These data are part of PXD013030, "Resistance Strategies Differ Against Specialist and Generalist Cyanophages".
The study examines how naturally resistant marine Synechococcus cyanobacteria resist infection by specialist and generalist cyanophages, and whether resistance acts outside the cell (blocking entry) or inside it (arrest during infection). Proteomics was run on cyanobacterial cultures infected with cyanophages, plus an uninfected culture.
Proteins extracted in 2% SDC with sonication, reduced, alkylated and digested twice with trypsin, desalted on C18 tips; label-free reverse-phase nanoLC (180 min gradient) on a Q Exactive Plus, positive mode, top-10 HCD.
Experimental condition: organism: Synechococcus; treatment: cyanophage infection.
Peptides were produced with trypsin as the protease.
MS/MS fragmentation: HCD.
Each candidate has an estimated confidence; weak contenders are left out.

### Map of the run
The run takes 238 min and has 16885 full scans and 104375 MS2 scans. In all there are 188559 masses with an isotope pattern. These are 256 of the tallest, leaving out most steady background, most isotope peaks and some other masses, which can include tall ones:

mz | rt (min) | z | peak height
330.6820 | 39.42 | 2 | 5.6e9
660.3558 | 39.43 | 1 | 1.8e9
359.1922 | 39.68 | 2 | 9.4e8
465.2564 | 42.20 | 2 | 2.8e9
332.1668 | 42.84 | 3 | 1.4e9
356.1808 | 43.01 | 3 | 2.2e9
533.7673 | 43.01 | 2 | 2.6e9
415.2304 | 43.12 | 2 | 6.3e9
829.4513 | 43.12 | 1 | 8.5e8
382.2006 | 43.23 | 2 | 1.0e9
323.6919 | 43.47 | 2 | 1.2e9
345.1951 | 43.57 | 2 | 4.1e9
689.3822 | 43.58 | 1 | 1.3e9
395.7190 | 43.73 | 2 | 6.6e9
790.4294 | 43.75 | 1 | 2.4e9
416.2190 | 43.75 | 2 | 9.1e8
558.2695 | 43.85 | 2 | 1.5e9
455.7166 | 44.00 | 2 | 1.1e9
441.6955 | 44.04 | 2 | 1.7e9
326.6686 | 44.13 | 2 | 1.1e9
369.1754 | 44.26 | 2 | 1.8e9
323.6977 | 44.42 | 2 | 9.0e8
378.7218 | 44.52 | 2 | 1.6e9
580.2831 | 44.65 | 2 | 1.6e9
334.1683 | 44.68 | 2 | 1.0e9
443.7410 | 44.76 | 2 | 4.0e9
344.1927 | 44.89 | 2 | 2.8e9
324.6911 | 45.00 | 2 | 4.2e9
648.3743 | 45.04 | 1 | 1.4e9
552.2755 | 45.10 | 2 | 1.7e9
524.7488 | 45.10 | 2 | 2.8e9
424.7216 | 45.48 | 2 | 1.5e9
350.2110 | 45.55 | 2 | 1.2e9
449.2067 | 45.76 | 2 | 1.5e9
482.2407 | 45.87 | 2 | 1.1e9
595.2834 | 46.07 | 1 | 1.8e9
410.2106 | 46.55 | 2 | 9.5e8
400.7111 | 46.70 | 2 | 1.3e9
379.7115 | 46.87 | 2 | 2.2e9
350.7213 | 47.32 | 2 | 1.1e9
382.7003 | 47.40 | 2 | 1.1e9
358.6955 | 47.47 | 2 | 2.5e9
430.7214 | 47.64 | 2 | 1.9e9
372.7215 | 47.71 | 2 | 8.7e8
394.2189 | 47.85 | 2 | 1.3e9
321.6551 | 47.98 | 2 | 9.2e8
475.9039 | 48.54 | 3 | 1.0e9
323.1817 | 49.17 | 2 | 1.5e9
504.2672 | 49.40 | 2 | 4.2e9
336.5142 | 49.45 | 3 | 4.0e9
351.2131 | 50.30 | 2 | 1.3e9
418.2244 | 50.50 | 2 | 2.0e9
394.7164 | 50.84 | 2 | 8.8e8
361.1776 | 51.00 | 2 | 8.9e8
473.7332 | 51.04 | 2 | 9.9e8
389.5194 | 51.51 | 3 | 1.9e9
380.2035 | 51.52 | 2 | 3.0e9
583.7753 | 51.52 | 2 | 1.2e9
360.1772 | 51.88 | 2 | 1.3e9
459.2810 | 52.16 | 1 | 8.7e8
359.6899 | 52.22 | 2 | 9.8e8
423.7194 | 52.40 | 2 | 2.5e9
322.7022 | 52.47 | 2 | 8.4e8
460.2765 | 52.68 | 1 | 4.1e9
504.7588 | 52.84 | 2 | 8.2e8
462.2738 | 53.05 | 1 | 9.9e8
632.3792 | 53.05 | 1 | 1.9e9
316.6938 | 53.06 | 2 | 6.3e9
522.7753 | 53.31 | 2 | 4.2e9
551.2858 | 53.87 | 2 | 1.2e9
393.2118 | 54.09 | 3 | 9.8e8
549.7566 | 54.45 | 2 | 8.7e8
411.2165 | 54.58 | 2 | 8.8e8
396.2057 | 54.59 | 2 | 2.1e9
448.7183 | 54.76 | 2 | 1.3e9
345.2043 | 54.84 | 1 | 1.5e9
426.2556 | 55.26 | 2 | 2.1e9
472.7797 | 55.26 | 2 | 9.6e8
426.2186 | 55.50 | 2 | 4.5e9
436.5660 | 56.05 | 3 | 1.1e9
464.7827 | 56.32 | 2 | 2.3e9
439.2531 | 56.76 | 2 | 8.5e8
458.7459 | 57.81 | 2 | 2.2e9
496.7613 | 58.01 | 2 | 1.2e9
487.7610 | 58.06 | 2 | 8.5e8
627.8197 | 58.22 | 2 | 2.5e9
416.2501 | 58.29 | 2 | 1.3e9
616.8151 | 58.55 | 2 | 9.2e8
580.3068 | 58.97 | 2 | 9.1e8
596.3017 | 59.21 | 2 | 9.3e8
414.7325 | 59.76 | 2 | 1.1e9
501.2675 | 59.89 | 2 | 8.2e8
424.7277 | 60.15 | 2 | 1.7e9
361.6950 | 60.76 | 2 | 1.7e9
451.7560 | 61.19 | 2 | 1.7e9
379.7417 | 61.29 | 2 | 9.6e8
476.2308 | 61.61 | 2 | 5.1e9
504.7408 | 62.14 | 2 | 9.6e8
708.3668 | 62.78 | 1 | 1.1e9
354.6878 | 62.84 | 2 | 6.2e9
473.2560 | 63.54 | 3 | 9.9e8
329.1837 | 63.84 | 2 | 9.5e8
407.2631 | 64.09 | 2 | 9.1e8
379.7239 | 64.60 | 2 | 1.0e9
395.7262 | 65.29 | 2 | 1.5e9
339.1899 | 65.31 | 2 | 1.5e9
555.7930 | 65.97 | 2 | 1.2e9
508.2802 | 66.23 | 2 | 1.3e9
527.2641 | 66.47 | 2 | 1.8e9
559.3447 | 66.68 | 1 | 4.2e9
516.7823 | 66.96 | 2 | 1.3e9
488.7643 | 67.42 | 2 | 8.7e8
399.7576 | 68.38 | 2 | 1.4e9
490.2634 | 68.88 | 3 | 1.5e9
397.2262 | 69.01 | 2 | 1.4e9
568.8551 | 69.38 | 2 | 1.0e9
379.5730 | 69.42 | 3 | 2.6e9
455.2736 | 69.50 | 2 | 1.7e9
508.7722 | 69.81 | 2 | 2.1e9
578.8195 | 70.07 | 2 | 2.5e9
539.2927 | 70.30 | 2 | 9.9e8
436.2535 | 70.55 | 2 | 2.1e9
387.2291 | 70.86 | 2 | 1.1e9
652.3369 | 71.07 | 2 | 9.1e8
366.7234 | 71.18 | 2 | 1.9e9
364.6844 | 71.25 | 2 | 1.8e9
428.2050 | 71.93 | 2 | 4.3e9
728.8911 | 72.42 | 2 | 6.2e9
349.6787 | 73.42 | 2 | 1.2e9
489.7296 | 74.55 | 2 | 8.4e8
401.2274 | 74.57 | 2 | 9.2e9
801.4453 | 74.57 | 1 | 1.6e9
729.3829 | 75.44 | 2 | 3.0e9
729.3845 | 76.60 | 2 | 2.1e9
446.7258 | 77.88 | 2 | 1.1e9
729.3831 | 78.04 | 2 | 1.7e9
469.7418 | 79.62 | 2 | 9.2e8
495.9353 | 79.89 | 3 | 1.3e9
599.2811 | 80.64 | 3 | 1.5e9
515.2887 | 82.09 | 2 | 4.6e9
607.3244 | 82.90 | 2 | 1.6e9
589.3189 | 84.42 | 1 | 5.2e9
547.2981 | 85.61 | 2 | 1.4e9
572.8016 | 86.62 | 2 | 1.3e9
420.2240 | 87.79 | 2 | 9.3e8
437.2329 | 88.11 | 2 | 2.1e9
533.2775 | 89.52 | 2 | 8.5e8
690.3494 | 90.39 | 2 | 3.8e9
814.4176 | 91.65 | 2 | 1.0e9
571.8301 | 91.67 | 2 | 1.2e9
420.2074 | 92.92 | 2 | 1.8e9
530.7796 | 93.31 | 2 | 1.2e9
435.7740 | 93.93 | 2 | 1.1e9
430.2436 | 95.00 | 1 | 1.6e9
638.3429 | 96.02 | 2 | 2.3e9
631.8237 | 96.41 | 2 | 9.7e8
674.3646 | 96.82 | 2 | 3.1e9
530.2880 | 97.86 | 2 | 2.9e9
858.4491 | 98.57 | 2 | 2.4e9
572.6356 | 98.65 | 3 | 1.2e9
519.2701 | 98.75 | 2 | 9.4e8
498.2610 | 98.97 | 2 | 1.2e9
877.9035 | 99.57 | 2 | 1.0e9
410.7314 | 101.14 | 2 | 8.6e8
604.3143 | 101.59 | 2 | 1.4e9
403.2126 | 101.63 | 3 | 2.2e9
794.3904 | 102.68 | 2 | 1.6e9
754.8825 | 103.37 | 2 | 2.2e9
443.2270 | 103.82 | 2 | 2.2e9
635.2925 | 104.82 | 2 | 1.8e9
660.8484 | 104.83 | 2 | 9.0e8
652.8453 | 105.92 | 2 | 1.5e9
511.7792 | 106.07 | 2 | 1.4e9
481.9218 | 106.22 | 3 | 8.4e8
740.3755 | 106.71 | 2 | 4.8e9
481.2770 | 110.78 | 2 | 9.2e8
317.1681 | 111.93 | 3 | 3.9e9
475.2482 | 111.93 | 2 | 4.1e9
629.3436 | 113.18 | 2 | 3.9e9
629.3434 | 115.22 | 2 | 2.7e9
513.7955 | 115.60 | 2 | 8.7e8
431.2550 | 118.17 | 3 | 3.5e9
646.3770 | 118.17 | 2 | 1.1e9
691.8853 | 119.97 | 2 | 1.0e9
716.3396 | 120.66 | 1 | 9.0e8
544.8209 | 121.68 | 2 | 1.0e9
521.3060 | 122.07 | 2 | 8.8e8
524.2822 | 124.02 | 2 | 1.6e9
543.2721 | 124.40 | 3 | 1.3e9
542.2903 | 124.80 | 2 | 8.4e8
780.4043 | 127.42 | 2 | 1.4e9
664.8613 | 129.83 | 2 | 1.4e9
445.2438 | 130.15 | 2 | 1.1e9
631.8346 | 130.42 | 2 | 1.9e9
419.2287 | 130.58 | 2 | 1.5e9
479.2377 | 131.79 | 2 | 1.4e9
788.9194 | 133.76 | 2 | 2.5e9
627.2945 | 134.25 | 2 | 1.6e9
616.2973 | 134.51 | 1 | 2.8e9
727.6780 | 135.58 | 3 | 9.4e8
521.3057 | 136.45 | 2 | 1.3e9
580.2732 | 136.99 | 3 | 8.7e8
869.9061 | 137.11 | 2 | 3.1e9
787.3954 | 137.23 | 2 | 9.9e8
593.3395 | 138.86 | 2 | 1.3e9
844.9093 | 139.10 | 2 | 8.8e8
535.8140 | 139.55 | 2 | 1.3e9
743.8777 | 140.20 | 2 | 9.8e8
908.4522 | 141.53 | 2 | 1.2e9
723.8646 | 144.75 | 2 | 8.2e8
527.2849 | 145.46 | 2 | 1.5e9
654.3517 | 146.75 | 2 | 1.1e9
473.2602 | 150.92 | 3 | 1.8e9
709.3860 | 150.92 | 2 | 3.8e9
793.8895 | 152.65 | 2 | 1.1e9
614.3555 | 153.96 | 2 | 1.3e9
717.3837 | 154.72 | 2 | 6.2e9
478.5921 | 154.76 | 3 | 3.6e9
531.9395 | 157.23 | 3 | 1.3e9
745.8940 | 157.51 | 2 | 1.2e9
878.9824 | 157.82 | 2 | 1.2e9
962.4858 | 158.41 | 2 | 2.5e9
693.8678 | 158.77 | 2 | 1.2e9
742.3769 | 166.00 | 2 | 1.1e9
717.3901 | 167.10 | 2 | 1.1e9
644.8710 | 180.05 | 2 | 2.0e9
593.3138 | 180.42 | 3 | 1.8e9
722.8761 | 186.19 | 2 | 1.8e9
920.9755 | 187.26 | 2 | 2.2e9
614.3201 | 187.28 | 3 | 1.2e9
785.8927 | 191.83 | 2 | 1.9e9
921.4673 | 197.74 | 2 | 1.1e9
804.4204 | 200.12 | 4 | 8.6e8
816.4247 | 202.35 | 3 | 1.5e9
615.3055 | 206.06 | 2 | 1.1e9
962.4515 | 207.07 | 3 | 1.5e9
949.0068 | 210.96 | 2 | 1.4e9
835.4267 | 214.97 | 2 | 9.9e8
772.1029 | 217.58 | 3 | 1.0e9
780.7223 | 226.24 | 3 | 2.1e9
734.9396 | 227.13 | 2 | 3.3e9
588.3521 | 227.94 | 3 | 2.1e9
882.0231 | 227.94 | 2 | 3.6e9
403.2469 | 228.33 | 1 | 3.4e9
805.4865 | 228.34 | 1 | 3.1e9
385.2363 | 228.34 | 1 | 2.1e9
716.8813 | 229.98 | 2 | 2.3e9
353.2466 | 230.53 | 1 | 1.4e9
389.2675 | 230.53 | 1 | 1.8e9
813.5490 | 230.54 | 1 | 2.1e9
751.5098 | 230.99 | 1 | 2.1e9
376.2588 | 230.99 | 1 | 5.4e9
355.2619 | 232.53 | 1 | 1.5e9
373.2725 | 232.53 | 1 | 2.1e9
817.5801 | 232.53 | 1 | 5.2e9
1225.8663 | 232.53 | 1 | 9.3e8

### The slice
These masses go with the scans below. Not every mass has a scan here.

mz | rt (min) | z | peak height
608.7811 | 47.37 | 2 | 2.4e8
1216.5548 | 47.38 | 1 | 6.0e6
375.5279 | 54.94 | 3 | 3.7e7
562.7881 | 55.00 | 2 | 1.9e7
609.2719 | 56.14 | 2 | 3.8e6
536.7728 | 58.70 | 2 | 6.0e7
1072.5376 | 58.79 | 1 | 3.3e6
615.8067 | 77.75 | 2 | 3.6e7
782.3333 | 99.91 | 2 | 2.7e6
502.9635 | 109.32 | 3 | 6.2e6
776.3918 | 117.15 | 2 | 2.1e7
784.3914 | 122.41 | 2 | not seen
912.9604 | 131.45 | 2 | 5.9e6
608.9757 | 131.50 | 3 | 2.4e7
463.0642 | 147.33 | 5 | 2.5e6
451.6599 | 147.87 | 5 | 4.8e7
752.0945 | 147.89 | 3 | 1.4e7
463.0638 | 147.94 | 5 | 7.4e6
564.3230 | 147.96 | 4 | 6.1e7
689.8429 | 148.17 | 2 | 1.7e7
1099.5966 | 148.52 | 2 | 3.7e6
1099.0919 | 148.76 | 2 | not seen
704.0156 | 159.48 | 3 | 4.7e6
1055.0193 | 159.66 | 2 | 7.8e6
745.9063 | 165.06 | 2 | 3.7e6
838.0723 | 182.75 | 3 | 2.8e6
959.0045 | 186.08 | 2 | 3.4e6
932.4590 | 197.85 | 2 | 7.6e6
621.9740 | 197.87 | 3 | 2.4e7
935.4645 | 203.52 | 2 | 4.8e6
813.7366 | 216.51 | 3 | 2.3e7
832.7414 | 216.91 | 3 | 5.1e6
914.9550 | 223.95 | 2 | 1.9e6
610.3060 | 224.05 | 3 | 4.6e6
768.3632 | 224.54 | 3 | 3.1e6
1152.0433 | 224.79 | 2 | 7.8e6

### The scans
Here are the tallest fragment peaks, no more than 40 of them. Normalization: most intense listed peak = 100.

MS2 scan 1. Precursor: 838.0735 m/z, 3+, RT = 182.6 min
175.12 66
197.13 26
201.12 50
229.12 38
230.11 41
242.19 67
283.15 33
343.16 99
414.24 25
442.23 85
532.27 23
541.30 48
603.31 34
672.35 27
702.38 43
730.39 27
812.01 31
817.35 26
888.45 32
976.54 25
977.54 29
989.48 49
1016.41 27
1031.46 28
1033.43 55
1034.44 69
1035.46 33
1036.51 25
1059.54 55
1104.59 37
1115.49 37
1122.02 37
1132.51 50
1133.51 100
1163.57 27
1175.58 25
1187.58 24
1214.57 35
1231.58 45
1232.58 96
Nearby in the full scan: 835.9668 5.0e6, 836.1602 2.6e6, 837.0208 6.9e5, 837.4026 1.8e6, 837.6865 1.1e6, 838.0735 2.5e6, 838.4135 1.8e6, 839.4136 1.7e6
Best candidate: (cam)-VLTDERPM(ox)ADYFEAVVAAGADAK, 35%
Peak assignments:
532.27 y6
603.31 y7 +A
702.38 y8 +V
1122.02 y21²⁺
201.12 y2-NH3
242.19 a2

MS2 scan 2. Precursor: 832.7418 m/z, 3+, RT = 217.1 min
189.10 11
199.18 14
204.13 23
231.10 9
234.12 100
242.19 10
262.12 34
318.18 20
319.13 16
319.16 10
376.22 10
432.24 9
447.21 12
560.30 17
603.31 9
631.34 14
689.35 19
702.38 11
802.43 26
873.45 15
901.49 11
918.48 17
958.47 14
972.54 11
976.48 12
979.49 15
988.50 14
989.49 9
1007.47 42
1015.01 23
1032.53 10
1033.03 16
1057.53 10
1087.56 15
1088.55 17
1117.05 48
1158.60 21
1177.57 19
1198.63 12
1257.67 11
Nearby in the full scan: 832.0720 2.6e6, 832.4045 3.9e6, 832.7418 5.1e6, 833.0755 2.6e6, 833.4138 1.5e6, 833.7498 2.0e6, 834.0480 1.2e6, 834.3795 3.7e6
Best candidate: (cam)-VLTDERPMADYFEAVVAAGADAK, 25%
Peak assignments:
603.31 y7
702.38 y8 +V
242.19 a2

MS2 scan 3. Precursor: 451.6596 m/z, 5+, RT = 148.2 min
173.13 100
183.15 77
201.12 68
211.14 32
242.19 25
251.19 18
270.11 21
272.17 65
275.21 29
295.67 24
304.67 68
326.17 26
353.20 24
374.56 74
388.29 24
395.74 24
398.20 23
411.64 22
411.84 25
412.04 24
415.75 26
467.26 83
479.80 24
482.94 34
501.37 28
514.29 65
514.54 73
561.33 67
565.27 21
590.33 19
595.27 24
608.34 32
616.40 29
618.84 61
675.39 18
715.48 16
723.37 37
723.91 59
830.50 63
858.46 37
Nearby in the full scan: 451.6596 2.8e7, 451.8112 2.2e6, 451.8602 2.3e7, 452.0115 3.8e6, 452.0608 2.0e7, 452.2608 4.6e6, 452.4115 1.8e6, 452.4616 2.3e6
Best candidate: LSPIKPGDPIDYKDVDLLKK, 99%
Peak assignments:
275.21 y2 +KK
388.29 y3 +L
501.37 y4 +L
251.19 y4²⁺
616.40 y5 +D
830.50 y7 +DV
415.75 y7²⁺
479.80 y8²⁺ +K
561.33 y9²⁺ +Y
374.56 y9³⁺
618.84 y10²⁺ +D
675.39 y11²⁺ +I
723.91 y12²⁺ +P
482.94 y12³⁺
858.46 y15²⁺ +PGD
411.64 y18⁵⁺ +PIK
201.12 b2 +LS
173.13 a2
183.15 int. PI-CO
211.14 int. PI
242.19 int. IK
270.11 int. PGD
326.17 int. DPI
398.20 int. KPGD
595.27 int. PGDPID
411.84 y18⁵⁺ M+1
412.04 y18⁵⁺ M+2

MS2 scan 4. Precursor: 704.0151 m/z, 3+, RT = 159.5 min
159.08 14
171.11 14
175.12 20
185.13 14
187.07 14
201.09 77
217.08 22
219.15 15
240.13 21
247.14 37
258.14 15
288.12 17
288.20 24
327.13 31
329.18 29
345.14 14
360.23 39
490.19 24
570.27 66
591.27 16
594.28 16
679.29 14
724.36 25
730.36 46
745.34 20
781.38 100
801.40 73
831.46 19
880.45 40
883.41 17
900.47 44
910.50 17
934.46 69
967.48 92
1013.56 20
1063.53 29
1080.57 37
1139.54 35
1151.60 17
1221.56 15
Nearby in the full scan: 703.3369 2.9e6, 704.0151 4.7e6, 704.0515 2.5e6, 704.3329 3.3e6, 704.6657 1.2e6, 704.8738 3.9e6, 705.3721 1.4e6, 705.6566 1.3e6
Best candidate: SEAAADSLPVVVSPAPDNVAEA picked at isotope +1, 60%
Peak assignments:
883.41 y9
217.08 b2 +SE
288.12 b3 +A
745.34 b8
201.09 y2-H2O

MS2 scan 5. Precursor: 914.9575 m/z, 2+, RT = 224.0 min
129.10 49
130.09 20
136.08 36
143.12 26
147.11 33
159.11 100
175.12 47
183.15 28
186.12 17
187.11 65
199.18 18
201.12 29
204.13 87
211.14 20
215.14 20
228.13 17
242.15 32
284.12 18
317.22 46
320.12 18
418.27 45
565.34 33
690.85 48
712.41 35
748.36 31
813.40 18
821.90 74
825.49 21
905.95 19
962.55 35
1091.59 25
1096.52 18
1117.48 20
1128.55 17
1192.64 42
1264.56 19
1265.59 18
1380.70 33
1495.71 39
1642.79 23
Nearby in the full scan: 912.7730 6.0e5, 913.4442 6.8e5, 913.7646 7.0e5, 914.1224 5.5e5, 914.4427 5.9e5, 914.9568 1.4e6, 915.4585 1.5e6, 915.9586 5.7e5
Best candidate: SVFDGMTEHLFFTLGK, 90%
Peak assignments:
147.11 y1 +K
204.13 y2 +G
317.22 y3 +L
418.27 y4 +T
565.34 y5 +F
712.41 y6 +F
825.49 y7 +L
962.55 y8 +H
1091.59 y9 +E
1192.64 y10 +T
1380.70 y12 +GM
690.85 y12²⁺
1495.71 y13 +D
748.36 y13²⁺
1642.79 y14 +F
821.90 y14²⁺
187.11 b2 +SV
1117.48 b10
1264.56 b11 +F
813.40 b14²⁺ +FTL
129.10 y1-H2O
130.09 y1-NH3
186.12 y2-H2O
159.11 a2
905.95 precursor-H2O²⁺
215.14 int. TL
320.12 int. FDG

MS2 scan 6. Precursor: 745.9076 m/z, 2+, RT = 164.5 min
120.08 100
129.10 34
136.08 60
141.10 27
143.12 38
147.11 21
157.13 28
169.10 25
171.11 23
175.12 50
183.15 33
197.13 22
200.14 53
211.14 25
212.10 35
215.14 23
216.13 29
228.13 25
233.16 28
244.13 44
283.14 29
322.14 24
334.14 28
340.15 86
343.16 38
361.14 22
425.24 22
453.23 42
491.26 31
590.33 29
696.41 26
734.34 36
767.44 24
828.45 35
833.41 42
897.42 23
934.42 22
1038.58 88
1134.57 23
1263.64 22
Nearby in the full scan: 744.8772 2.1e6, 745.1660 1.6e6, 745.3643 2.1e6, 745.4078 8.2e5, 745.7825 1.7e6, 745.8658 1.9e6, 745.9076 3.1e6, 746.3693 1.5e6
Best candidate: FEGLYIAPQLNPK picked at isotope +1, 60%
Peak assignments:
147.11 y1 +K
696.41 y6
767.44 y7 +A
334.14 b3 +FEG
129.10 y1-H2O
120.08 F immonium
136.08 Y immonium

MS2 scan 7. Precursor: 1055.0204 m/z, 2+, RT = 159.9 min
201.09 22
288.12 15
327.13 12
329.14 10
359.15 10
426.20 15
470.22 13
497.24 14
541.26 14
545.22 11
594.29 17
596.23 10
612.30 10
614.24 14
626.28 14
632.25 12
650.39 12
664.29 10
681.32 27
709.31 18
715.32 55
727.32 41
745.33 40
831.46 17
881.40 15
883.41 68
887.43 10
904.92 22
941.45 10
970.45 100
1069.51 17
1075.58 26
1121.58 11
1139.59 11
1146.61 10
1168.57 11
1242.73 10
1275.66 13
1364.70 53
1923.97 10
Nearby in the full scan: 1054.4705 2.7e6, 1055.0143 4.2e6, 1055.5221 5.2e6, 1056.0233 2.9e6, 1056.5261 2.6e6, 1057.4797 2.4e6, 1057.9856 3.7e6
Best candidate: SEAAADSLPVVVSPAPDNVAEA, 90%
Peak assignments:
715.32 y7
883.41 y9 +PA
970.45 y10 +S
1069.51 y11 +V
1168.57 y12 +V
1364.70 y14 +PV
288.12 b3 +SEA
359.15 b4 +A
545.22 b6 +AD
632.25 b7 +S
745.33 b8 +L
941.45 b10 +PV
1139.59 b12 +VV
201.09 y2-H2O
614.24 b7-H2O
727.32 b8-H2O
1121.58 b12-H2O
327.13 int. PDN
329.14 int. DNV
426.20 int. PDNV
497.24 int. PDNVA
594.29 int. PAPDNV
626.28 int. PDNVAE

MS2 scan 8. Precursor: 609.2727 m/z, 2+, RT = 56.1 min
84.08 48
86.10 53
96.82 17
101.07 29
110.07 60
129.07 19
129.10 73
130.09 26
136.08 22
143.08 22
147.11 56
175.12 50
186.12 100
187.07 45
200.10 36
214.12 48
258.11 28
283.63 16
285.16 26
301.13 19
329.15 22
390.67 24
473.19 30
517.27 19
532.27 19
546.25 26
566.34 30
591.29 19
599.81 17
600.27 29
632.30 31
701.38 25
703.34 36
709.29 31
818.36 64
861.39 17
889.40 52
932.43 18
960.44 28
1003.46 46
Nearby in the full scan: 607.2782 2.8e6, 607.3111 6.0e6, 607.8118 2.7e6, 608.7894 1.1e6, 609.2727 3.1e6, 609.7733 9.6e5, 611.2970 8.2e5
Best candidate: Q(deam)GAAADADAEAAR, 95%
Peak assignments:
175.12 y1 +R
517.27 y5
632.30 y6 +D
703.34 y7 +A
818.36 y8 +D
889.40 y9 +A
960.44 y10 +A
187.07 b2 +Q(deam)G
258.11 b3 +A
329.15 b4 +A
600.27 precursor-H2O²⁺
200.10 int. GAA
214.12 int. AAA

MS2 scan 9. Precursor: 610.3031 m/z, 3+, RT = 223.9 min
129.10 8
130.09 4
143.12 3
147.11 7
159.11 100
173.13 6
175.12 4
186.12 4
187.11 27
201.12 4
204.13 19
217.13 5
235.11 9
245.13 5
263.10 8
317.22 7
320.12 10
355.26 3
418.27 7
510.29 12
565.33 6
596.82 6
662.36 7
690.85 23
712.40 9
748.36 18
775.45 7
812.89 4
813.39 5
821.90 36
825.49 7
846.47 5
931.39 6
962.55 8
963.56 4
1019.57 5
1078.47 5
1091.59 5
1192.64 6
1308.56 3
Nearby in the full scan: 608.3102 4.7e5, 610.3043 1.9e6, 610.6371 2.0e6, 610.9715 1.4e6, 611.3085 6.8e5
The same neutral mass as scan 5, at another charge and at about the same time. Recurring here: that scan's y6, y7, y8, y9, y10, y12²⁺, y13²⁺ and y14²⁺.
Best candidate: SVFDGMTEHLFFTLGK, 99%
Peak assignments:
147.11 y1 +K
204.13 y2 +G
317.22 y3 +L
159.11 y3²⁺
418.27 y4 +T
565.33 y5 +F
712.40 y6 +F
825.49 y7 +L
962.55 y8 +H
1091.59 y9 +E
1192.64 y10 +T
596.82 y10²⁺
690.85 y12²⁺ +GM
748.36 y13²⁺ +D
821.90 y14²⁺ +F
187.11 b2 +SV
813.39 b14²⁺
129.10 y1-H2O
130.09 y1-NH3
186.12 y2-H2O
201.12 y4-NH3²⁺
812.89 y14-H2O²⁺
235.11 int. FD-CO
263.10 int. FD
320.12 int. FDG

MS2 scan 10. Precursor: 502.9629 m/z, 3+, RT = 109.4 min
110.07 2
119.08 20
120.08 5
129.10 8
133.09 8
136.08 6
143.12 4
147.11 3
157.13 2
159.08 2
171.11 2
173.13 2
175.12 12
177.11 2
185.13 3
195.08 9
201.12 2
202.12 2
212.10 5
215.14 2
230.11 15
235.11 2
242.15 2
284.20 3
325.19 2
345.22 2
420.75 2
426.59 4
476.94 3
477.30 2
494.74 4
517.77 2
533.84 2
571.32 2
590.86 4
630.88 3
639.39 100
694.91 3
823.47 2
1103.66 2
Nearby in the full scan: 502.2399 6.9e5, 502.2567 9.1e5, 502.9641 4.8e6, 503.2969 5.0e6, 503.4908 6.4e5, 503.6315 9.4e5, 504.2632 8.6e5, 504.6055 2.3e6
Best candidate: TQPNLLIRPAVER, 99%
Peak assignments:
175.12 y1 +R
202.12 y3²⁺ +VE
571.32 y5 +PA
420.75 y7²⁺ +IR
477.30 y8²⁺ +L
533.84 y9²⁺ +L
590.86 y10²⁺ +N
639.39 y11²⁺ +P
426.59 y11³⁺
230.11 b2 +TQ
630.88 y11-NH3²⁺
694.91 y12-NH3²⁺
212.10 b2-H2O
143.12 int. AV-CO
171.11 int. AV
325.19 int. PNL

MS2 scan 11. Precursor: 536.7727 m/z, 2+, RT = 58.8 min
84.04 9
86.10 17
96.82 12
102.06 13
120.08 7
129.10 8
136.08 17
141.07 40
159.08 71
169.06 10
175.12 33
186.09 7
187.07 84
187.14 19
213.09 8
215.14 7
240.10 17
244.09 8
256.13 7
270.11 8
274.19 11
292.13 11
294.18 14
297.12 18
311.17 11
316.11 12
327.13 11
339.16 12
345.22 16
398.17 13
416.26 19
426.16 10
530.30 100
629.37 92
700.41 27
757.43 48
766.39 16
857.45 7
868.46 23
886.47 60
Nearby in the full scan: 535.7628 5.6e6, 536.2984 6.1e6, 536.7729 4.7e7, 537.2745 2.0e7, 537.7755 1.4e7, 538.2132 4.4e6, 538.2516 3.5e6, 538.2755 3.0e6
Best candidate: GET(fo)GAVNAAVR, 90%
Peak assignments:
175.12 y1 +R
274.19 y2 +V
345.22 y3 +A
416.26 y4 +A
530.30 y5 +N
629.37 y6 +V
700.41 y7 +A
757.43 y8 +G
886.47 y9 +T(fo)
187.07 b2 +GE
316.11 b3 +T(fo)
868.46 y9-H2O
169.06 b2-H2O
426.16 b5-H2O
159.08 a2
186.09 int. NA
84.04 E-H2O immonium
102.06 E immonium

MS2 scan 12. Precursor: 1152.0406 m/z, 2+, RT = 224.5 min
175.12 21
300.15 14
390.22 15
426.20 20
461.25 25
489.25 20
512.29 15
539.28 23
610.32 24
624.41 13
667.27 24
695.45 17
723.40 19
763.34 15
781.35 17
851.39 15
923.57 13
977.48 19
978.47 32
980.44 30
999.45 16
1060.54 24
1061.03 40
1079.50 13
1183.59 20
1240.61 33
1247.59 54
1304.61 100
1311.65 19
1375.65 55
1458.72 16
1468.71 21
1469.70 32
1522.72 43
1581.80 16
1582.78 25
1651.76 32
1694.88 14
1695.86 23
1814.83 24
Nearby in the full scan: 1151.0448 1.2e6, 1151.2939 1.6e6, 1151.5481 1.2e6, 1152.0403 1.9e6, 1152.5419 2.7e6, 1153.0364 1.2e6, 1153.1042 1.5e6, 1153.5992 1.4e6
Best candidate: GGVGFAYEFAGPAVEALSM(ox)EER, 99%
Peak assignments:
175.12 y1 +R
667.27 y5
851.39 y7 +AL
980.44 y8 +E
1079.50 y9 +V
1247.59 y11 +PA
1304.61 y12 +G
1375.65 y13 +A
1522.72 y14 +F
1651.76 y15 +E
1814.83 y16 +Y
489.25 b6
781.35 b8 +YE
999.45 b10 +FA
1183.59 y11-CH4SO
1240.61 y12-CH4SO
1311.65 y13-CH4SO
1458.72 y14-CH4SO
763.34 b8-H2O
461.25 a6
300.15 int. AVE

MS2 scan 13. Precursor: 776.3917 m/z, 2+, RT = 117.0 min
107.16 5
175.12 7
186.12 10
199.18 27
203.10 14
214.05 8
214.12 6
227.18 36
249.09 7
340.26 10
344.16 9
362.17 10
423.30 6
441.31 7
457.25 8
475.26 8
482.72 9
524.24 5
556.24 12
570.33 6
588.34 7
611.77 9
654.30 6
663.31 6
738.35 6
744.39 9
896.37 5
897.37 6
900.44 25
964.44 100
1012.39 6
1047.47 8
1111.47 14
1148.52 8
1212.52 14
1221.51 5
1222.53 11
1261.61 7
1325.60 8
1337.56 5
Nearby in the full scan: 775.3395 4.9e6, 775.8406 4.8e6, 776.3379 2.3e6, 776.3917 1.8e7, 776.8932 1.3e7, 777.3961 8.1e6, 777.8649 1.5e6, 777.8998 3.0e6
Best candidate: LILTM(ox)PESM(ox)SIER, 99%
Peak assignments:
175.12 y1 +R
738.35 y6
964.44 y8 +PE
482.72 y8²⁺
1111.47 y9 +M(ox)
556.24 y9²⁺
1212.52 y10 +T
1325.60 y11 +L
663.31 y11²⁺
227.18 b2 +LI
340.26 b3 +L
441.31 b4 +T
588.34 b5 +M(ox)
900.44 y8-CH4SO
1047.47 y9-CH4SO
524.24 y9-CH4SO²⁺
1148.52 y10-CH4SO
1261.61 y11-CH4SO
654.30 y11-H2O²⁺
423.30 b4-H2O
570.33 b5-H2O
199.18 a2
744.39 precursor-CH4SO²⁺
249.09 int. TM(ox)
344.16 int. LTM(ox)-H2O
362.17 int. LTM(ox)
475.26 int. ILTM(ox)

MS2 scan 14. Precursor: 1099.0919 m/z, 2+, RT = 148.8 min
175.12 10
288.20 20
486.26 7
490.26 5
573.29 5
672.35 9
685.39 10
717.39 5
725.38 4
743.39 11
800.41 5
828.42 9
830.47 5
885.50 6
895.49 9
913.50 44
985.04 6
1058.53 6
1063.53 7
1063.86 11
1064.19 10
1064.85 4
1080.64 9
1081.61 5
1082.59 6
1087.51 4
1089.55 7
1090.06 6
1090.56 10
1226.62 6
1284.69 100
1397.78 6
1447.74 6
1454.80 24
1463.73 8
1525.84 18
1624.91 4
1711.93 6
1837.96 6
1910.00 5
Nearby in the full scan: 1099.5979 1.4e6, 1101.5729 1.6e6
Best candidate: VEKESVAGIPNSGVIQVSDLR, 99%
Peak assignments:
175.12 y1 +R
288.20 y2 +L
490.26 y4 +SD
717.39 y6 +QV
830.47 y7 +I
1284.69 y12
1397.78 y13 +I
1454.80 y14 +G
1525.84 y15 +A
1624.91 y16 +V
1711.93 y17 +S
985.04 y19²⁺ +KE
486.26 b4
573.29 b5 +S
672.35 b6 +V
743.39 b7 +A
800.41 b8 +G
913.50 b9 +I
1910.00 b19
725.38 b7-H2O
895.49 b9-H2O
885.50 a9

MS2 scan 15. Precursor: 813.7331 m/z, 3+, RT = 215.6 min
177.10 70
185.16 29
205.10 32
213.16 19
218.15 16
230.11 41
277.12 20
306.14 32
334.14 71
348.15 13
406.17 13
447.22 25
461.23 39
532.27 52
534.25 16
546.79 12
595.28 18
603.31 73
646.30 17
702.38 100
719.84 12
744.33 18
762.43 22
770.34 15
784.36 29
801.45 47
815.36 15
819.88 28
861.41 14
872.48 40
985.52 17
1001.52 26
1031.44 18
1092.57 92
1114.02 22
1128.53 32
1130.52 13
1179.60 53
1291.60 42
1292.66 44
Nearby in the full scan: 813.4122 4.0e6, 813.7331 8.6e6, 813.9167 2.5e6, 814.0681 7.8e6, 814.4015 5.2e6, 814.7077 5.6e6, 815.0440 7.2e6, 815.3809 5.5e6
Best candidate: VLTDERPMADYFEAVVAAGADAK, 99%
Peak assignments:
218.15 y2 +AK
461.23 y5 +GAD
532.27 y6 +A
603.31 y7 +A
702.38 y8 +V
801.45 y9 +V
872.48 y10 +A
1001.52 y11 +E
1114.02 y21²⁺
213.16 b2 +VL
1128.53 b10
1291.60 b11 +Y
646.30 b11²⁺
719.84 b12²⁺ +F
784.36 b13²⁺ +E
819.88 b14²⁺ +A
185.16 a2
277.12 int. FE
348.15 int. FEA
447.22 int. FEAV

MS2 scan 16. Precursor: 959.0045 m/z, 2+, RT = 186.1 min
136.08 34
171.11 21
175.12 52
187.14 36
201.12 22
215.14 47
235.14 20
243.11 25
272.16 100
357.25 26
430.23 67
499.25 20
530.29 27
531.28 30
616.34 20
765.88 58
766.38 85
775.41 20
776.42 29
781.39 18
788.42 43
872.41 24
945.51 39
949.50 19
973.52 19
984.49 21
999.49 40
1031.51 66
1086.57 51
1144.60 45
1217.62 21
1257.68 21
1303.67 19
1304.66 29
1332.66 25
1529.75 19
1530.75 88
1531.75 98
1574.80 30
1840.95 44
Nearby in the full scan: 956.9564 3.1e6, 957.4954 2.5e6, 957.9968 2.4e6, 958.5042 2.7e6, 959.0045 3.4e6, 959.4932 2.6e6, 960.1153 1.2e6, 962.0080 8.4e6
Best candidate: ALDQALAM(ox)LNLEGNGLAGK picked at isotope +2, 55%
Peak assignments:
616.34 y7
1303.67 y13
499.25 b5
272.16 a3
949.50 precursor-NH3²⁺

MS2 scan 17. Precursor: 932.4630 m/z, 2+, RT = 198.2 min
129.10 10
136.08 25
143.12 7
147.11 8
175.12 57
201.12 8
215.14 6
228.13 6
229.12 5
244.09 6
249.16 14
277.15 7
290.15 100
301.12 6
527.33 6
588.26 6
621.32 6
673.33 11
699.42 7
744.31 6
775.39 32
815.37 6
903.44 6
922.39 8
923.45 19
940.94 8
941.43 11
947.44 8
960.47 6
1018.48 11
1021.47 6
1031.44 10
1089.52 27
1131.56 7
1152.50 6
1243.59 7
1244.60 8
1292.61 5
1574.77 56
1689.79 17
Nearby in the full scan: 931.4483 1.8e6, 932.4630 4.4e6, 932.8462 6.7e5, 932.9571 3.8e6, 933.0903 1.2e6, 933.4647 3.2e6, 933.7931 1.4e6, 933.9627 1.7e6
Best candidate: unassigned

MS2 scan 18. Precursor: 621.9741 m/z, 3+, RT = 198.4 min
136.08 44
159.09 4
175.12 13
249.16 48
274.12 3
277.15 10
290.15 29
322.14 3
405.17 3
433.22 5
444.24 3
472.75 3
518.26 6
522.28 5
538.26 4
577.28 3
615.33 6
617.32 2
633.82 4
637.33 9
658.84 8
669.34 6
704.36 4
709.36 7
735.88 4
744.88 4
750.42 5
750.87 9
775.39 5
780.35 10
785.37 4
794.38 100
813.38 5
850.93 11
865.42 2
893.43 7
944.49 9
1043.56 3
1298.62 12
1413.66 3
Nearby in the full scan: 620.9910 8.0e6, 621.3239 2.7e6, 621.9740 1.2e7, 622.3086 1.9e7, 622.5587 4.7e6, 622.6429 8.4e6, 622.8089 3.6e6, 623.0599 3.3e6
Best candidate: YISYALLAGDASVLDDR, carrying a sodium ion in place of a proton (+21.982 Da) at an undetermined site, 90%
Peak assignments:
175.12 y1 +R
290.15 y2 +D
405.17 y3 +D
518.26 y4 +L
617.32 y5 +V
704.36 y6 +S
775.39 y7 +A
577.28 y11²⁺
633.82 y12²⁺ +L
669.34 y13²⁺ +A
750.87 y14²⁺ +Y
794.38 y15²⁺ +S
850.93 y16²⁺ +I
277.15 b2 +YI
785.37 y15-H2O²⁺
249.16 a2
322.14 int. SYA
136.08 Y immonium

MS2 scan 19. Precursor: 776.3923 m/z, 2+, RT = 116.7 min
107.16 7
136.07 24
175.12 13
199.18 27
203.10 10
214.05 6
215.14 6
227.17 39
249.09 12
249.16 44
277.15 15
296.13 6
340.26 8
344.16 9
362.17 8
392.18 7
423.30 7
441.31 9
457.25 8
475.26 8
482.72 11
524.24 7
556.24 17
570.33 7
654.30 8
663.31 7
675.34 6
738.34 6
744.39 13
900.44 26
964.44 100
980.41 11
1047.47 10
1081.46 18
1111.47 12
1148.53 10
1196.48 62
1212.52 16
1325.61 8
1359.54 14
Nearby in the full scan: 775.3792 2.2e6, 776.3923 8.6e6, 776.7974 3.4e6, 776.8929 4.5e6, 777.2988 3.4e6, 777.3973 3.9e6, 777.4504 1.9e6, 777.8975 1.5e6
Same precursor as scan 13 and at about the same time. Shared peaks include scan 13's y6, y8, y8²⁺, y9, y9²⁺, y10, y11 and y11²⁺.
Best candidate: LILTM(ox)PESM(ox)SIER, 99%
Peak assignments:
175.12 y1 +R
738.34 y6
964.44 y8 +PE
482.72 y8²⁺
1111.47 y9 +M(ox)
556.24 y9²⁺
1212.52 y10 +T
1325.61 y11 +L
663.31 y11²⁺
227.17 b2 +LI
340.26 b3 +L
441.31 b4 +T
900.44 y8-CH4SO
1047.47 y9-CH4SO
524.24 y9-CH4SO²⁺
1148.53 y10-CH4SO
654.30 y11-H2O²⁺
423.30 b4-H2O
570.33 b5-H2O
199.18 a2
744.39 precursor-CH4SO²⁺
215.14 int. LT
249.09 int. TM(ox)
344.16 int. LTM(ox)-H2O
362.17 int. LTM(ox)
475.26 int. ILTM(ox)

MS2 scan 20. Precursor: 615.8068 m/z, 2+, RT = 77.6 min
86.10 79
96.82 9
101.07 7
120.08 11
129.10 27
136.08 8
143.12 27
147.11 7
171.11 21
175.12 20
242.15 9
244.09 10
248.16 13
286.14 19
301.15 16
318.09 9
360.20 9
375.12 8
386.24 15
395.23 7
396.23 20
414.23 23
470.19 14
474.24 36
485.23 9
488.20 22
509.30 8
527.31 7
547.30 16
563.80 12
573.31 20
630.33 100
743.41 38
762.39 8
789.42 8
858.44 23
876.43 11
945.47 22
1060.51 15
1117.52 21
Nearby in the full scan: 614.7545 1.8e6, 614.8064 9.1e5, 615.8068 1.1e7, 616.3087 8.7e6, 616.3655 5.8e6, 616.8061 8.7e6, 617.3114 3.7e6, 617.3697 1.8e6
Best candidate: LGDSDLGVNANR, 99%
Peak assignments:
175.12 y1 +R
360.20 y3 +AN
474.24 y4 +N
573.31 y5 +V
630.33 y6 +G
743.41 y7 +L
858.44 y8 +D
945.47 y9 +S
1060.51 y10 +D
1117.52 y11 +G
171.11 b2 +LG
286.14 b3 +D
488.20 b5 +SD
470.19 b5-H2O
143.12 a2
318.09 int. DSD
375.12 int. GDSD
86.10 L/I immonium

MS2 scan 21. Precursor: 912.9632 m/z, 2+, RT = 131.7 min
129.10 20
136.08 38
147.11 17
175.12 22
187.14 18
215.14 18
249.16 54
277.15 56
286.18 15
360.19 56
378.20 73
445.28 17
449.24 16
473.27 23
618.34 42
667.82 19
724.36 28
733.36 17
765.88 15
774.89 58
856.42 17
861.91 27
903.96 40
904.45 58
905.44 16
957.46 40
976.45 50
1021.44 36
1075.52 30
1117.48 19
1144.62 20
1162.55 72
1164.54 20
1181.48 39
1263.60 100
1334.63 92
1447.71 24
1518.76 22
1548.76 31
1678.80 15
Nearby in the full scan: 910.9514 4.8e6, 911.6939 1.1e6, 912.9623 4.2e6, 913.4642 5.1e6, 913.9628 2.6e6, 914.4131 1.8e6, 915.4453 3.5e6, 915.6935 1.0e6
Best candidate: LYTLATSVNEDRWEK, 99%
Peak assignments:
147.11 y1 +K
618.34 y4 +RWE
733.36 y5 +D
976.45 y7 +NE
1075.52 y8 +V
1162.55 y9 +S
1263.60 y10 +T
1334.63 y11 +A
667.82 y11²⁺
1447.71 y12 +L
724.36 y12²⁺
1548.76 y13 +T
774.89 y13²⁺
856.42 y14²⁺ +Y
277.15 b2 +LY
378.20 b3 +T
1678.80 b14
129.10 y1-H2O
765.88 y13-H2O²⁺
360.19 b3-H2O
473.27 b4-H2O
249.16 a2
903.96 precursor-H2O²⁺
904.45 precursor-NH3²⁺
187.14 int. TL-CO
215.14 int. TL
286.18 int. TLA
449.24 int. YTLA
136.08 Y immonium

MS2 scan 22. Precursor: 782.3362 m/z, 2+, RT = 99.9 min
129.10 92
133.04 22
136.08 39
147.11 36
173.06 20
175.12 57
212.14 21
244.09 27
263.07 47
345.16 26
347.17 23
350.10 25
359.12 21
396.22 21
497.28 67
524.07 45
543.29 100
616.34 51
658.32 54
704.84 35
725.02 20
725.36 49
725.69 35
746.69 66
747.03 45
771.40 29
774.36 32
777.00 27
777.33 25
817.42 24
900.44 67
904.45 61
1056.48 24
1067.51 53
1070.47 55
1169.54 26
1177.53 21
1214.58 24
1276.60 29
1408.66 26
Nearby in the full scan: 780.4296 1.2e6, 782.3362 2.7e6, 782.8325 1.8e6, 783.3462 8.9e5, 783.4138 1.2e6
Best candidate: M(ox)DSFYSSNPGLSSR, 90%
Peak assignments:
175.12 y1 +R
616.34 y6
817.42 y8 +SN
904.45 y9 +S
1067.51 y10 +Y
1214.58 y11 +F
263.07 b2 +M(ox)D
350.10 b3 +S
136.08 Y immonium

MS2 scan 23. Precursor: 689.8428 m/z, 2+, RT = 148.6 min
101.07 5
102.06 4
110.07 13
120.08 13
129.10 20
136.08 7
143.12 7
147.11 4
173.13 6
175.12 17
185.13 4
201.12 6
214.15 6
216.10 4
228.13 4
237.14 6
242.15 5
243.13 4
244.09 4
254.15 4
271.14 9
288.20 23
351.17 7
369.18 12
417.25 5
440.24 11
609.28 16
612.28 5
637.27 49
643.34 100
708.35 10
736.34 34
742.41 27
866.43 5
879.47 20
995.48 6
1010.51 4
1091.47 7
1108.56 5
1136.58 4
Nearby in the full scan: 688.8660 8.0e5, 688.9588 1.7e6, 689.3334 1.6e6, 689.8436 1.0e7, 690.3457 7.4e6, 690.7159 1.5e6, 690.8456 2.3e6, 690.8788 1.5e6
Best candidate: (pyro)-QGLSMHVPEELR, 99%
Peak assignments:
175.12 y1 +R
288.20 y2 +L
417.25 y3 +E
643.34 y5 +PE
742.41 y6 +V
879.47 y7 +H
440.24 y7²⁺
1010.51 y8 +M
369.18 b4
637.27 b6 +MH
736.34 b7 +V
1091.47 b10 +PEE
351.17 b4-H2O
254.15 a3
609.28 a6
708.35 a7
173.13 int. LS-CO
201.12 int. LS
237.14 int. HV
243.13 int. EL
101.07 Q immonium
102.06 E immonium
110.07 H immonium

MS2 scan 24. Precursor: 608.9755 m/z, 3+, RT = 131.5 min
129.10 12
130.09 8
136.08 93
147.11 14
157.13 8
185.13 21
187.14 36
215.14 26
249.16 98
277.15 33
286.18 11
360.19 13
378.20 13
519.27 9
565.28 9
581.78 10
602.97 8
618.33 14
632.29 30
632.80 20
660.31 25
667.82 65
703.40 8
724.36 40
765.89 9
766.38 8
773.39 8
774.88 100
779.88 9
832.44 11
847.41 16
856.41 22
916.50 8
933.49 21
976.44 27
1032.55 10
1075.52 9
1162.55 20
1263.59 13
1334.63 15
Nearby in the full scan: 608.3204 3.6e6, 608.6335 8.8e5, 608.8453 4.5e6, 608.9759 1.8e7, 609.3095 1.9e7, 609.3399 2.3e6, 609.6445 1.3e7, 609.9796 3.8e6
The same neutral mass as scan 21, at another charge and at about the same time. Shared peaks include scan 21's y8, y9, y10, y11, y11²⁺, y12²⁺, y13²⁺ and y14²⁺.
Best candidate: LYTLATSVNEDRWEK, 98%
Peak assignments:
147.11 y1 +K
618.33 y4 +RWE
976.44 y7 +NED
1075.52 y8 +V
1162.55 y9 +S
581.78 y9²⁺
1263.59 y10 +T
1334.63 y11 +A
667.82 y11²⁺
724.36 y12²⁺ +L
774.88 y13²⁺ +T
856.41 y14²⁺ +Y
277.15 b2 +LY
378.20 b3 +T
129.10 y1-H2O
130.09 y1-NH3
765.89 y13-H2O²⁺
847.41 y14-H2O²⁺
360.19 b3-H2O
766.38 b13-H2O²⁺
249.16 a2
602.97 precursor-H2O³⁺
187.14 int. TL-CO
215.14 int. TL
286.18 int. TLA
136.08 Y immonium
Looks chimeric with: LAVTEALSGVEK, charge 2, m/z 608.84; its peaks: b2 185.13, y5 519.27, y7 703.40, y8 832.44, y9 933.49, y10 1032.55

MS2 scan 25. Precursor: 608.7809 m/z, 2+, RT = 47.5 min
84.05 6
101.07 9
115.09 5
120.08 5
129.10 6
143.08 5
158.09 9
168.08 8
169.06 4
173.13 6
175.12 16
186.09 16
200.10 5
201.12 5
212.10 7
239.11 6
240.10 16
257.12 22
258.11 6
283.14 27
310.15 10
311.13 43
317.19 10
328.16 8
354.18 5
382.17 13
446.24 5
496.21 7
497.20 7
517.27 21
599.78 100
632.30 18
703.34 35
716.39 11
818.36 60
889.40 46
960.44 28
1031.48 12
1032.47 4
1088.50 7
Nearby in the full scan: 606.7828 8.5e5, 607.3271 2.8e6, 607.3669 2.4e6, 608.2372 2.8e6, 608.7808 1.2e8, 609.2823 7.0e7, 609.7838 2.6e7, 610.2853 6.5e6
Compared with scan 8, this peptide measures about 0.98 Da lighter. Recurring here: that scan's y1, y5, y6, y7, y8, y9 and y10. Shifted by that mass: scan 8's b2 to 186.09, b3 to 257.12, b4 to 328.16.
Best candidate: QGAAADADAEAAR, 99%
Peak assignments:
175.12 y1 +R
317.19 y3 +AA
446.24 y4 +E
517.27 y5 +A
632.30 y6 +D
703.34 y7 +A
818.36 y8 +D
889.40 y9 +A
960.44 y10 +A
1031.48 y11 +A
1088.50 y12 +G
186.09 b2 +QG
257.12 b3 +A
328.16 b4 +A
168.08 b2-H2O
169.06 b2-NH3
239.11 b3-H2O
240.10 b3-NH3
310.15 b4-H2O
311.13 b4-NH3
382.17 b5-NH3
496.21 b6-H2O
497.20 b6-NH3
101.07 a1
158.09 a2
599.78 precursor-H2O²⁺
115.09 int. AA-CO
143.08 int. AA
200.10 int. GAA
258.11 int. AAD
84.05 E-H2O immonium

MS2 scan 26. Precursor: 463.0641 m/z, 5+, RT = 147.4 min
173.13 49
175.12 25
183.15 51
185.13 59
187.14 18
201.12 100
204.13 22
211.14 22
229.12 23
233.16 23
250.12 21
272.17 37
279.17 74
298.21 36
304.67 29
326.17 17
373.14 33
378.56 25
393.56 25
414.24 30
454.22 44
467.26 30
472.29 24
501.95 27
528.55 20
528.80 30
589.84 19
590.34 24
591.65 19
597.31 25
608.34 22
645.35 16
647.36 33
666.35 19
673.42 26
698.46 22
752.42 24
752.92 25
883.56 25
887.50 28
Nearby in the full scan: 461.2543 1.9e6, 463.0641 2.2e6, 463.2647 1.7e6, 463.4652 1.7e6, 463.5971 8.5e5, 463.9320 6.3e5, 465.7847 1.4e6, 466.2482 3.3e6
Best candidate: LSPIKPGDPIDYKDVDLLK(cam)K, 20% or LSPIKPGDPIDYKDVD(cam)LLKK, 10% or LSPIKPGDPIDYKDVDLLKK(cam), 10%
Peak assignments for the first candidate:
673.42 y5
589.84 y9²⁺
393.56 y9³⁺
647.36 y10²⁺ +D
752.42 y12²⁺ +PI
501.95 y12³⁺
591.65 y15³⁺ +PGD
201.12 b2 +LS
887.50 b9-H2O
173.13 a2
326.17 int. DPI
590.34 y9²⁺ M+1
752.92 y12²⁺ M+1

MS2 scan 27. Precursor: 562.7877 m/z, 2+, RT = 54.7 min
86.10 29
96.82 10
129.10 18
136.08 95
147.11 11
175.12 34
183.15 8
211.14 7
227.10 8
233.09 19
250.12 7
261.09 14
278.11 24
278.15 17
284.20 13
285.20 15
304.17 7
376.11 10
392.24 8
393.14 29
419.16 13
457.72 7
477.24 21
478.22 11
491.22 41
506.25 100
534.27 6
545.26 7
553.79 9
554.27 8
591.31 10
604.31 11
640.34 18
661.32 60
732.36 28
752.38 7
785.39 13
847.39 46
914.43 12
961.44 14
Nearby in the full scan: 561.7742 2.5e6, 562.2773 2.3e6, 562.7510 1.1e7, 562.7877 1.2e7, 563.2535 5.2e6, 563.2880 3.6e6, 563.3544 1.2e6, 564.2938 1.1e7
Best candidate: LPEGHLTSDR, 99%
Peak assignments:
175.12 y1 +R
478.22 y4 +TSD
591.31 y5 +L
785.39 y7 +GH
914.43 y8 +E
457.72 y8²⁺
506.25 y9²⁺ +P
211.14 b2 +LP
534.27 b5 +EGH
183.15 a2
553.79 precursor-H2O²⁺
554.27 precursor-NH3²⁺
86.10 L/I immonium

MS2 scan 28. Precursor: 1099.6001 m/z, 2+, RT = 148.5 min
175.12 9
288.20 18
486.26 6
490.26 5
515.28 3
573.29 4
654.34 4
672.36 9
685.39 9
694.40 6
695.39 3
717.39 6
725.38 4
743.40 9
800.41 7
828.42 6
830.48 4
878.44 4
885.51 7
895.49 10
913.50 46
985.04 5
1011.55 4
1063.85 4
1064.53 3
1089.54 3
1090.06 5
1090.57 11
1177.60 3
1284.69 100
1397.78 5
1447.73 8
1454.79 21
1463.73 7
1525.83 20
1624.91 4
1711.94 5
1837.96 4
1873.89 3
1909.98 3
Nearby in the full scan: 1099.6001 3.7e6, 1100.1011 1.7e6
Best candidate: VEKESVAGIPNSGVIQVSDLR picked at isotope +1, 99%
Peak assignments:
175.12 y1 +R
288.20 y2 +L
490.26 y4 +SD
717.39 y6 +QV
830.48 y7 +I
1284.69 y12
1397.78 y13 +I
1454.79 y14 +G
1525.83 y15 +A
1624.91 y16 +V
1711.94 y17 +S
985.04 y19²⁺ +KE
486.26 b4
573.29 b5 +S
672.36 b6 +V
743.40 b7 +A
800.41 b8 +G
913.50 b9 +I
1909.98 b19
654.34 b6-H2O
725.38 b7-H2O
895.49 b9-H2O
885.51 a9

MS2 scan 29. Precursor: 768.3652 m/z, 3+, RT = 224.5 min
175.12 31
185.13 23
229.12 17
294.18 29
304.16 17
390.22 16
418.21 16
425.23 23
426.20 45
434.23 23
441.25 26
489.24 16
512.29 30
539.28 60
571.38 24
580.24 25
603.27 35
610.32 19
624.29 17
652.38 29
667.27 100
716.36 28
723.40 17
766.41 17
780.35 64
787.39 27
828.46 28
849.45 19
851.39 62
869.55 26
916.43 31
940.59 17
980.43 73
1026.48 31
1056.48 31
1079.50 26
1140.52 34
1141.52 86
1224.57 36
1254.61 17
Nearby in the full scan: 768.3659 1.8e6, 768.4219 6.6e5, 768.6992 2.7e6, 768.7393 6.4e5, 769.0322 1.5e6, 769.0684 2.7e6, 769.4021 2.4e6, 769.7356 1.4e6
Same neutral mass as scan 12, at another charge and at about the same time. The peaks in common include scan 12's b6, y1, y5, y7, y8 and y9.
Best candidate: GGVGFAYEFAGPAVEALSM(ox)EER, 90%
Peak assignments:
175.12 y1 +R
304.16 y2 +E
580.24 y4 +M(ox)E
667.27 y5 +S
780.35 y6 +L
851.39 y7 +A
426.20 y7²⁺
980.43 y8 +E
1079.50 y9 +V
624.29 y11²⁺ +PA
418.21 b5
489.24 b6 +A
1056.48 b11
1224.57 b13 +PA
603.27 y5-CH4SO
716.36 y6-CH4SO
787.39 y7-CH4SO
916.43 y8-CH4SO
390.22 a5
185.13 int. AL
229.12 int. VE

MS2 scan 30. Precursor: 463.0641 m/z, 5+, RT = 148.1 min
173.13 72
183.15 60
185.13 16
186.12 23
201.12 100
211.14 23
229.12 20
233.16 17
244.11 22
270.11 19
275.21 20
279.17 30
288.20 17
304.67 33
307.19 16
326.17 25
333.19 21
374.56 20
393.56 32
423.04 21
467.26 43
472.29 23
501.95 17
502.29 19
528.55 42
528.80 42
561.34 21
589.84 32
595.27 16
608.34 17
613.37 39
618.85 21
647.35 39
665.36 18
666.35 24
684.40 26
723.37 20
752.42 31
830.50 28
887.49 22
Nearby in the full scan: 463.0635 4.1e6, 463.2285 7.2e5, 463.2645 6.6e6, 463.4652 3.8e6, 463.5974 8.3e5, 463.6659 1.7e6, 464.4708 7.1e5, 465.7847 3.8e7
Best candidate: LSPIKPGDPIDYK(cam)DVDLLKK, 30% or LSPIKPGDPID(cam)YKDVDLLKK, 5%
Peak assignments for the first candidate:
275.21 y2 +KK
830.50 y7
589.84 y9²⁺ +YK(cam)
393.56 y9³⁺
647.35 y10²⁺ +D
752.42 y12²⁺ +PI
501.95 y12³⁺
423.04 y18⁵⁺
201.12 b2 +LS
173.13 a2
270.11 int. PGD
326.17 int. DPI
595.27 int. PGDPID
608.34 int. PIKPGD
502.29 y12³⁺ M+1

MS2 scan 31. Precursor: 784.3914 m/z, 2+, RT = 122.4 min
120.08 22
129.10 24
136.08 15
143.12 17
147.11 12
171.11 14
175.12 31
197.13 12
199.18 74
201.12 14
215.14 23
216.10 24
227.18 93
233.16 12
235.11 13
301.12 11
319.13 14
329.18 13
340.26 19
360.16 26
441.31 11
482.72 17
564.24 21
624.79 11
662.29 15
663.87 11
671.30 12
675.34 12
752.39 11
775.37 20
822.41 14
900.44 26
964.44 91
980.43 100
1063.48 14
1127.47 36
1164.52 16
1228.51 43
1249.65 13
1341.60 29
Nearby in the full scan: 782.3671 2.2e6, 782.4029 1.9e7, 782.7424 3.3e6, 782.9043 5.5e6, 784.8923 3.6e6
Best candidate: LILTM(diox)PESM(ox)SIER, 40%
Peak assignments:
175.12 y1 +R
964.44 y8
482.72 y8²⁺
1127.47 y9 +M(diox)
564.24 y9²⁺
1228.51 y10 +T
1341.60 y11 +L
671.30 y11²⁺
227.18 b2 +LI
340.26 b3 +L
441.31 b4 +T
900.44 y8-CH4SO
1164.52 y10-CH4SO
662.29 y11-H2O²⁺
199.18 a2
775.37 precursor-H2O²⁺
197.13 int. LT-H2O
201.12 int. SI
215.14 int. LT

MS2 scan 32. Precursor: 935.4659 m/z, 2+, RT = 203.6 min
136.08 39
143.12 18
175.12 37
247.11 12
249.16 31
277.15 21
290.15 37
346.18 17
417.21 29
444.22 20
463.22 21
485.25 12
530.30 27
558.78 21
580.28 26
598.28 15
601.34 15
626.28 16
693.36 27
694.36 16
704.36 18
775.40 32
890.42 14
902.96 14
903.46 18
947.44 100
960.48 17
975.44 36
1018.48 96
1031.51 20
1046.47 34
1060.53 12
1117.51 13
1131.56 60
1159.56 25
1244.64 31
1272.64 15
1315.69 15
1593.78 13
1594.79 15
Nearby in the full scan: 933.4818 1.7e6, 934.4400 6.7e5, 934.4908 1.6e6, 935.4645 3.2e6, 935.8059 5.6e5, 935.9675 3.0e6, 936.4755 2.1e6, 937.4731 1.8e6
Against scan 18, this peptide measures about 6.02 Da heavier. Shared peaks include that scan's b2, y1, y2, y6 and y7.
Best candidate: YIS(fo)YALLAGDASVLDDR, 55%
Peak assignments:
175.12 y1 +R
290.15 y2 +D
704.36 y6
775.40 y7 +A
890.42 y8 +D
947.44 y9 +G
1018.48 y10 +A
1131.56 y11 +L
1244.64 y12 +L
1315.69 y13 +A
1593.78 y15 +S(fo)Y
277.15 b2 +YI
626.28 b5 +S(fo)YA
249.16 a2
598.28 a5
463.22 int. IS(fo)YA
136.08 Y immonium
1594.79 y15 M+1

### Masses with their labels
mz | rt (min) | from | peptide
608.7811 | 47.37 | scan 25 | QGAAADADAEAAR
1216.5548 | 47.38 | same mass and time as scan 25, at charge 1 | QGAAADADAEAAR
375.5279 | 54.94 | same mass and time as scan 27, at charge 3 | LPEGHLTSDR
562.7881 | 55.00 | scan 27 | LPEGHLTSDR
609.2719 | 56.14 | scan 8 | Q(deam)GAAADADAEAAR
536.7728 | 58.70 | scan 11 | GET(fo)GAVNAAVR
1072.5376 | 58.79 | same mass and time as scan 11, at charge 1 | GET(fo)GAVNAAVR
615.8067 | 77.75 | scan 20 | LGDSDLGVNANR
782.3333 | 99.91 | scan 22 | M(ox)DSFYSSNPGLSSR
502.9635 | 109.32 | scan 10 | TQPNLLIRPAVER
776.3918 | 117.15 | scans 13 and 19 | LILTM(ox)PESM(ox)SIER
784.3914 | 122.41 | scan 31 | LILTM(diox)PESM(ox)SIER (only a guess)
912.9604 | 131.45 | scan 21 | LYTLATSVNEDRWEK
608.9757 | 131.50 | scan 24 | LYTLATSVNEDRWEK
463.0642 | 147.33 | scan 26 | LSPIKPGDPIDYKDVDLLK(cam)K (only a guess)
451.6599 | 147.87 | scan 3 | LSPIKPGDPIDYKDVDLLKK
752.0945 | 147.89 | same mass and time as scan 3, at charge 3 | LSPIKPGDPIDYKDVDLLKK
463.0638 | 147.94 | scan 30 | LSPIKPGDPIDYK(cam)DVDLLKK (only a guess)
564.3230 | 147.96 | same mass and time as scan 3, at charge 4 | LSPIKPGDPIDYKDVDLLKK
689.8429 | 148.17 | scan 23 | (pyro)-QGLSMHVPEELR
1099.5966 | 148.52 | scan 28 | VEKESVAGIPNSGVIQVSDLR picked at isotope +1
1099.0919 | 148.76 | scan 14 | VEKESVAGIPNSGVIQVSDLR
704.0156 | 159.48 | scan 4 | SEAAADSLPVVVSPAPDNVAEA picked at isotope +1 (uncertain)
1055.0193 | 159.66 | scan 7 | SEAAADSLPVVVSPAPDNVAEA
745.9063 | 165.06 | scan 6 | FEGLYIAPQLNPK picked at isotope +1 (uncertain)
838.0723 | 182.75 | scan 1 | (cam)-VLTDERPM(ox)ADYFEAVVAAGADAK (only a guess)
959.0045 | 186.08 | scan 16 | ALDQALAM(ox)LNLEGNGLAGK picked at isotope +2 (uncertain)
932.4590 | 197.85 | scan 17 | unknown
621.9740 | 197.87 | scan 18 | YISYALLAGDASVLDDR, carrying a sodium ion in place of a proton (+21.982 Da) at an undetermined site
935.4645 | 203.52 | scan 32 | YIS(fo)YALLAGDASVLDDR (uncertain)
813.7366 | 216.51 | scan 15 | VLTDERPMADYFEAVVAAGADAK
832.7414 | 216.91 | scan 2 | (cam)-VLTDERPMADYFEAVVAAGADAK (only a guess)
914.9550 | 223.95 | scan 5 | SVFDGMTEHLFFTLGK
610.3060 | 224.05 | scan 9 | SVFDGMTEHLFFTLGK
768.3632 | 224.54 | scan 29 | GGVGFAYEFAGPAVEALSM(ox)EER
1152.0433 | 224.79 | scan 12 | GGVGFAYEFAGPAVEALSM(ox)EER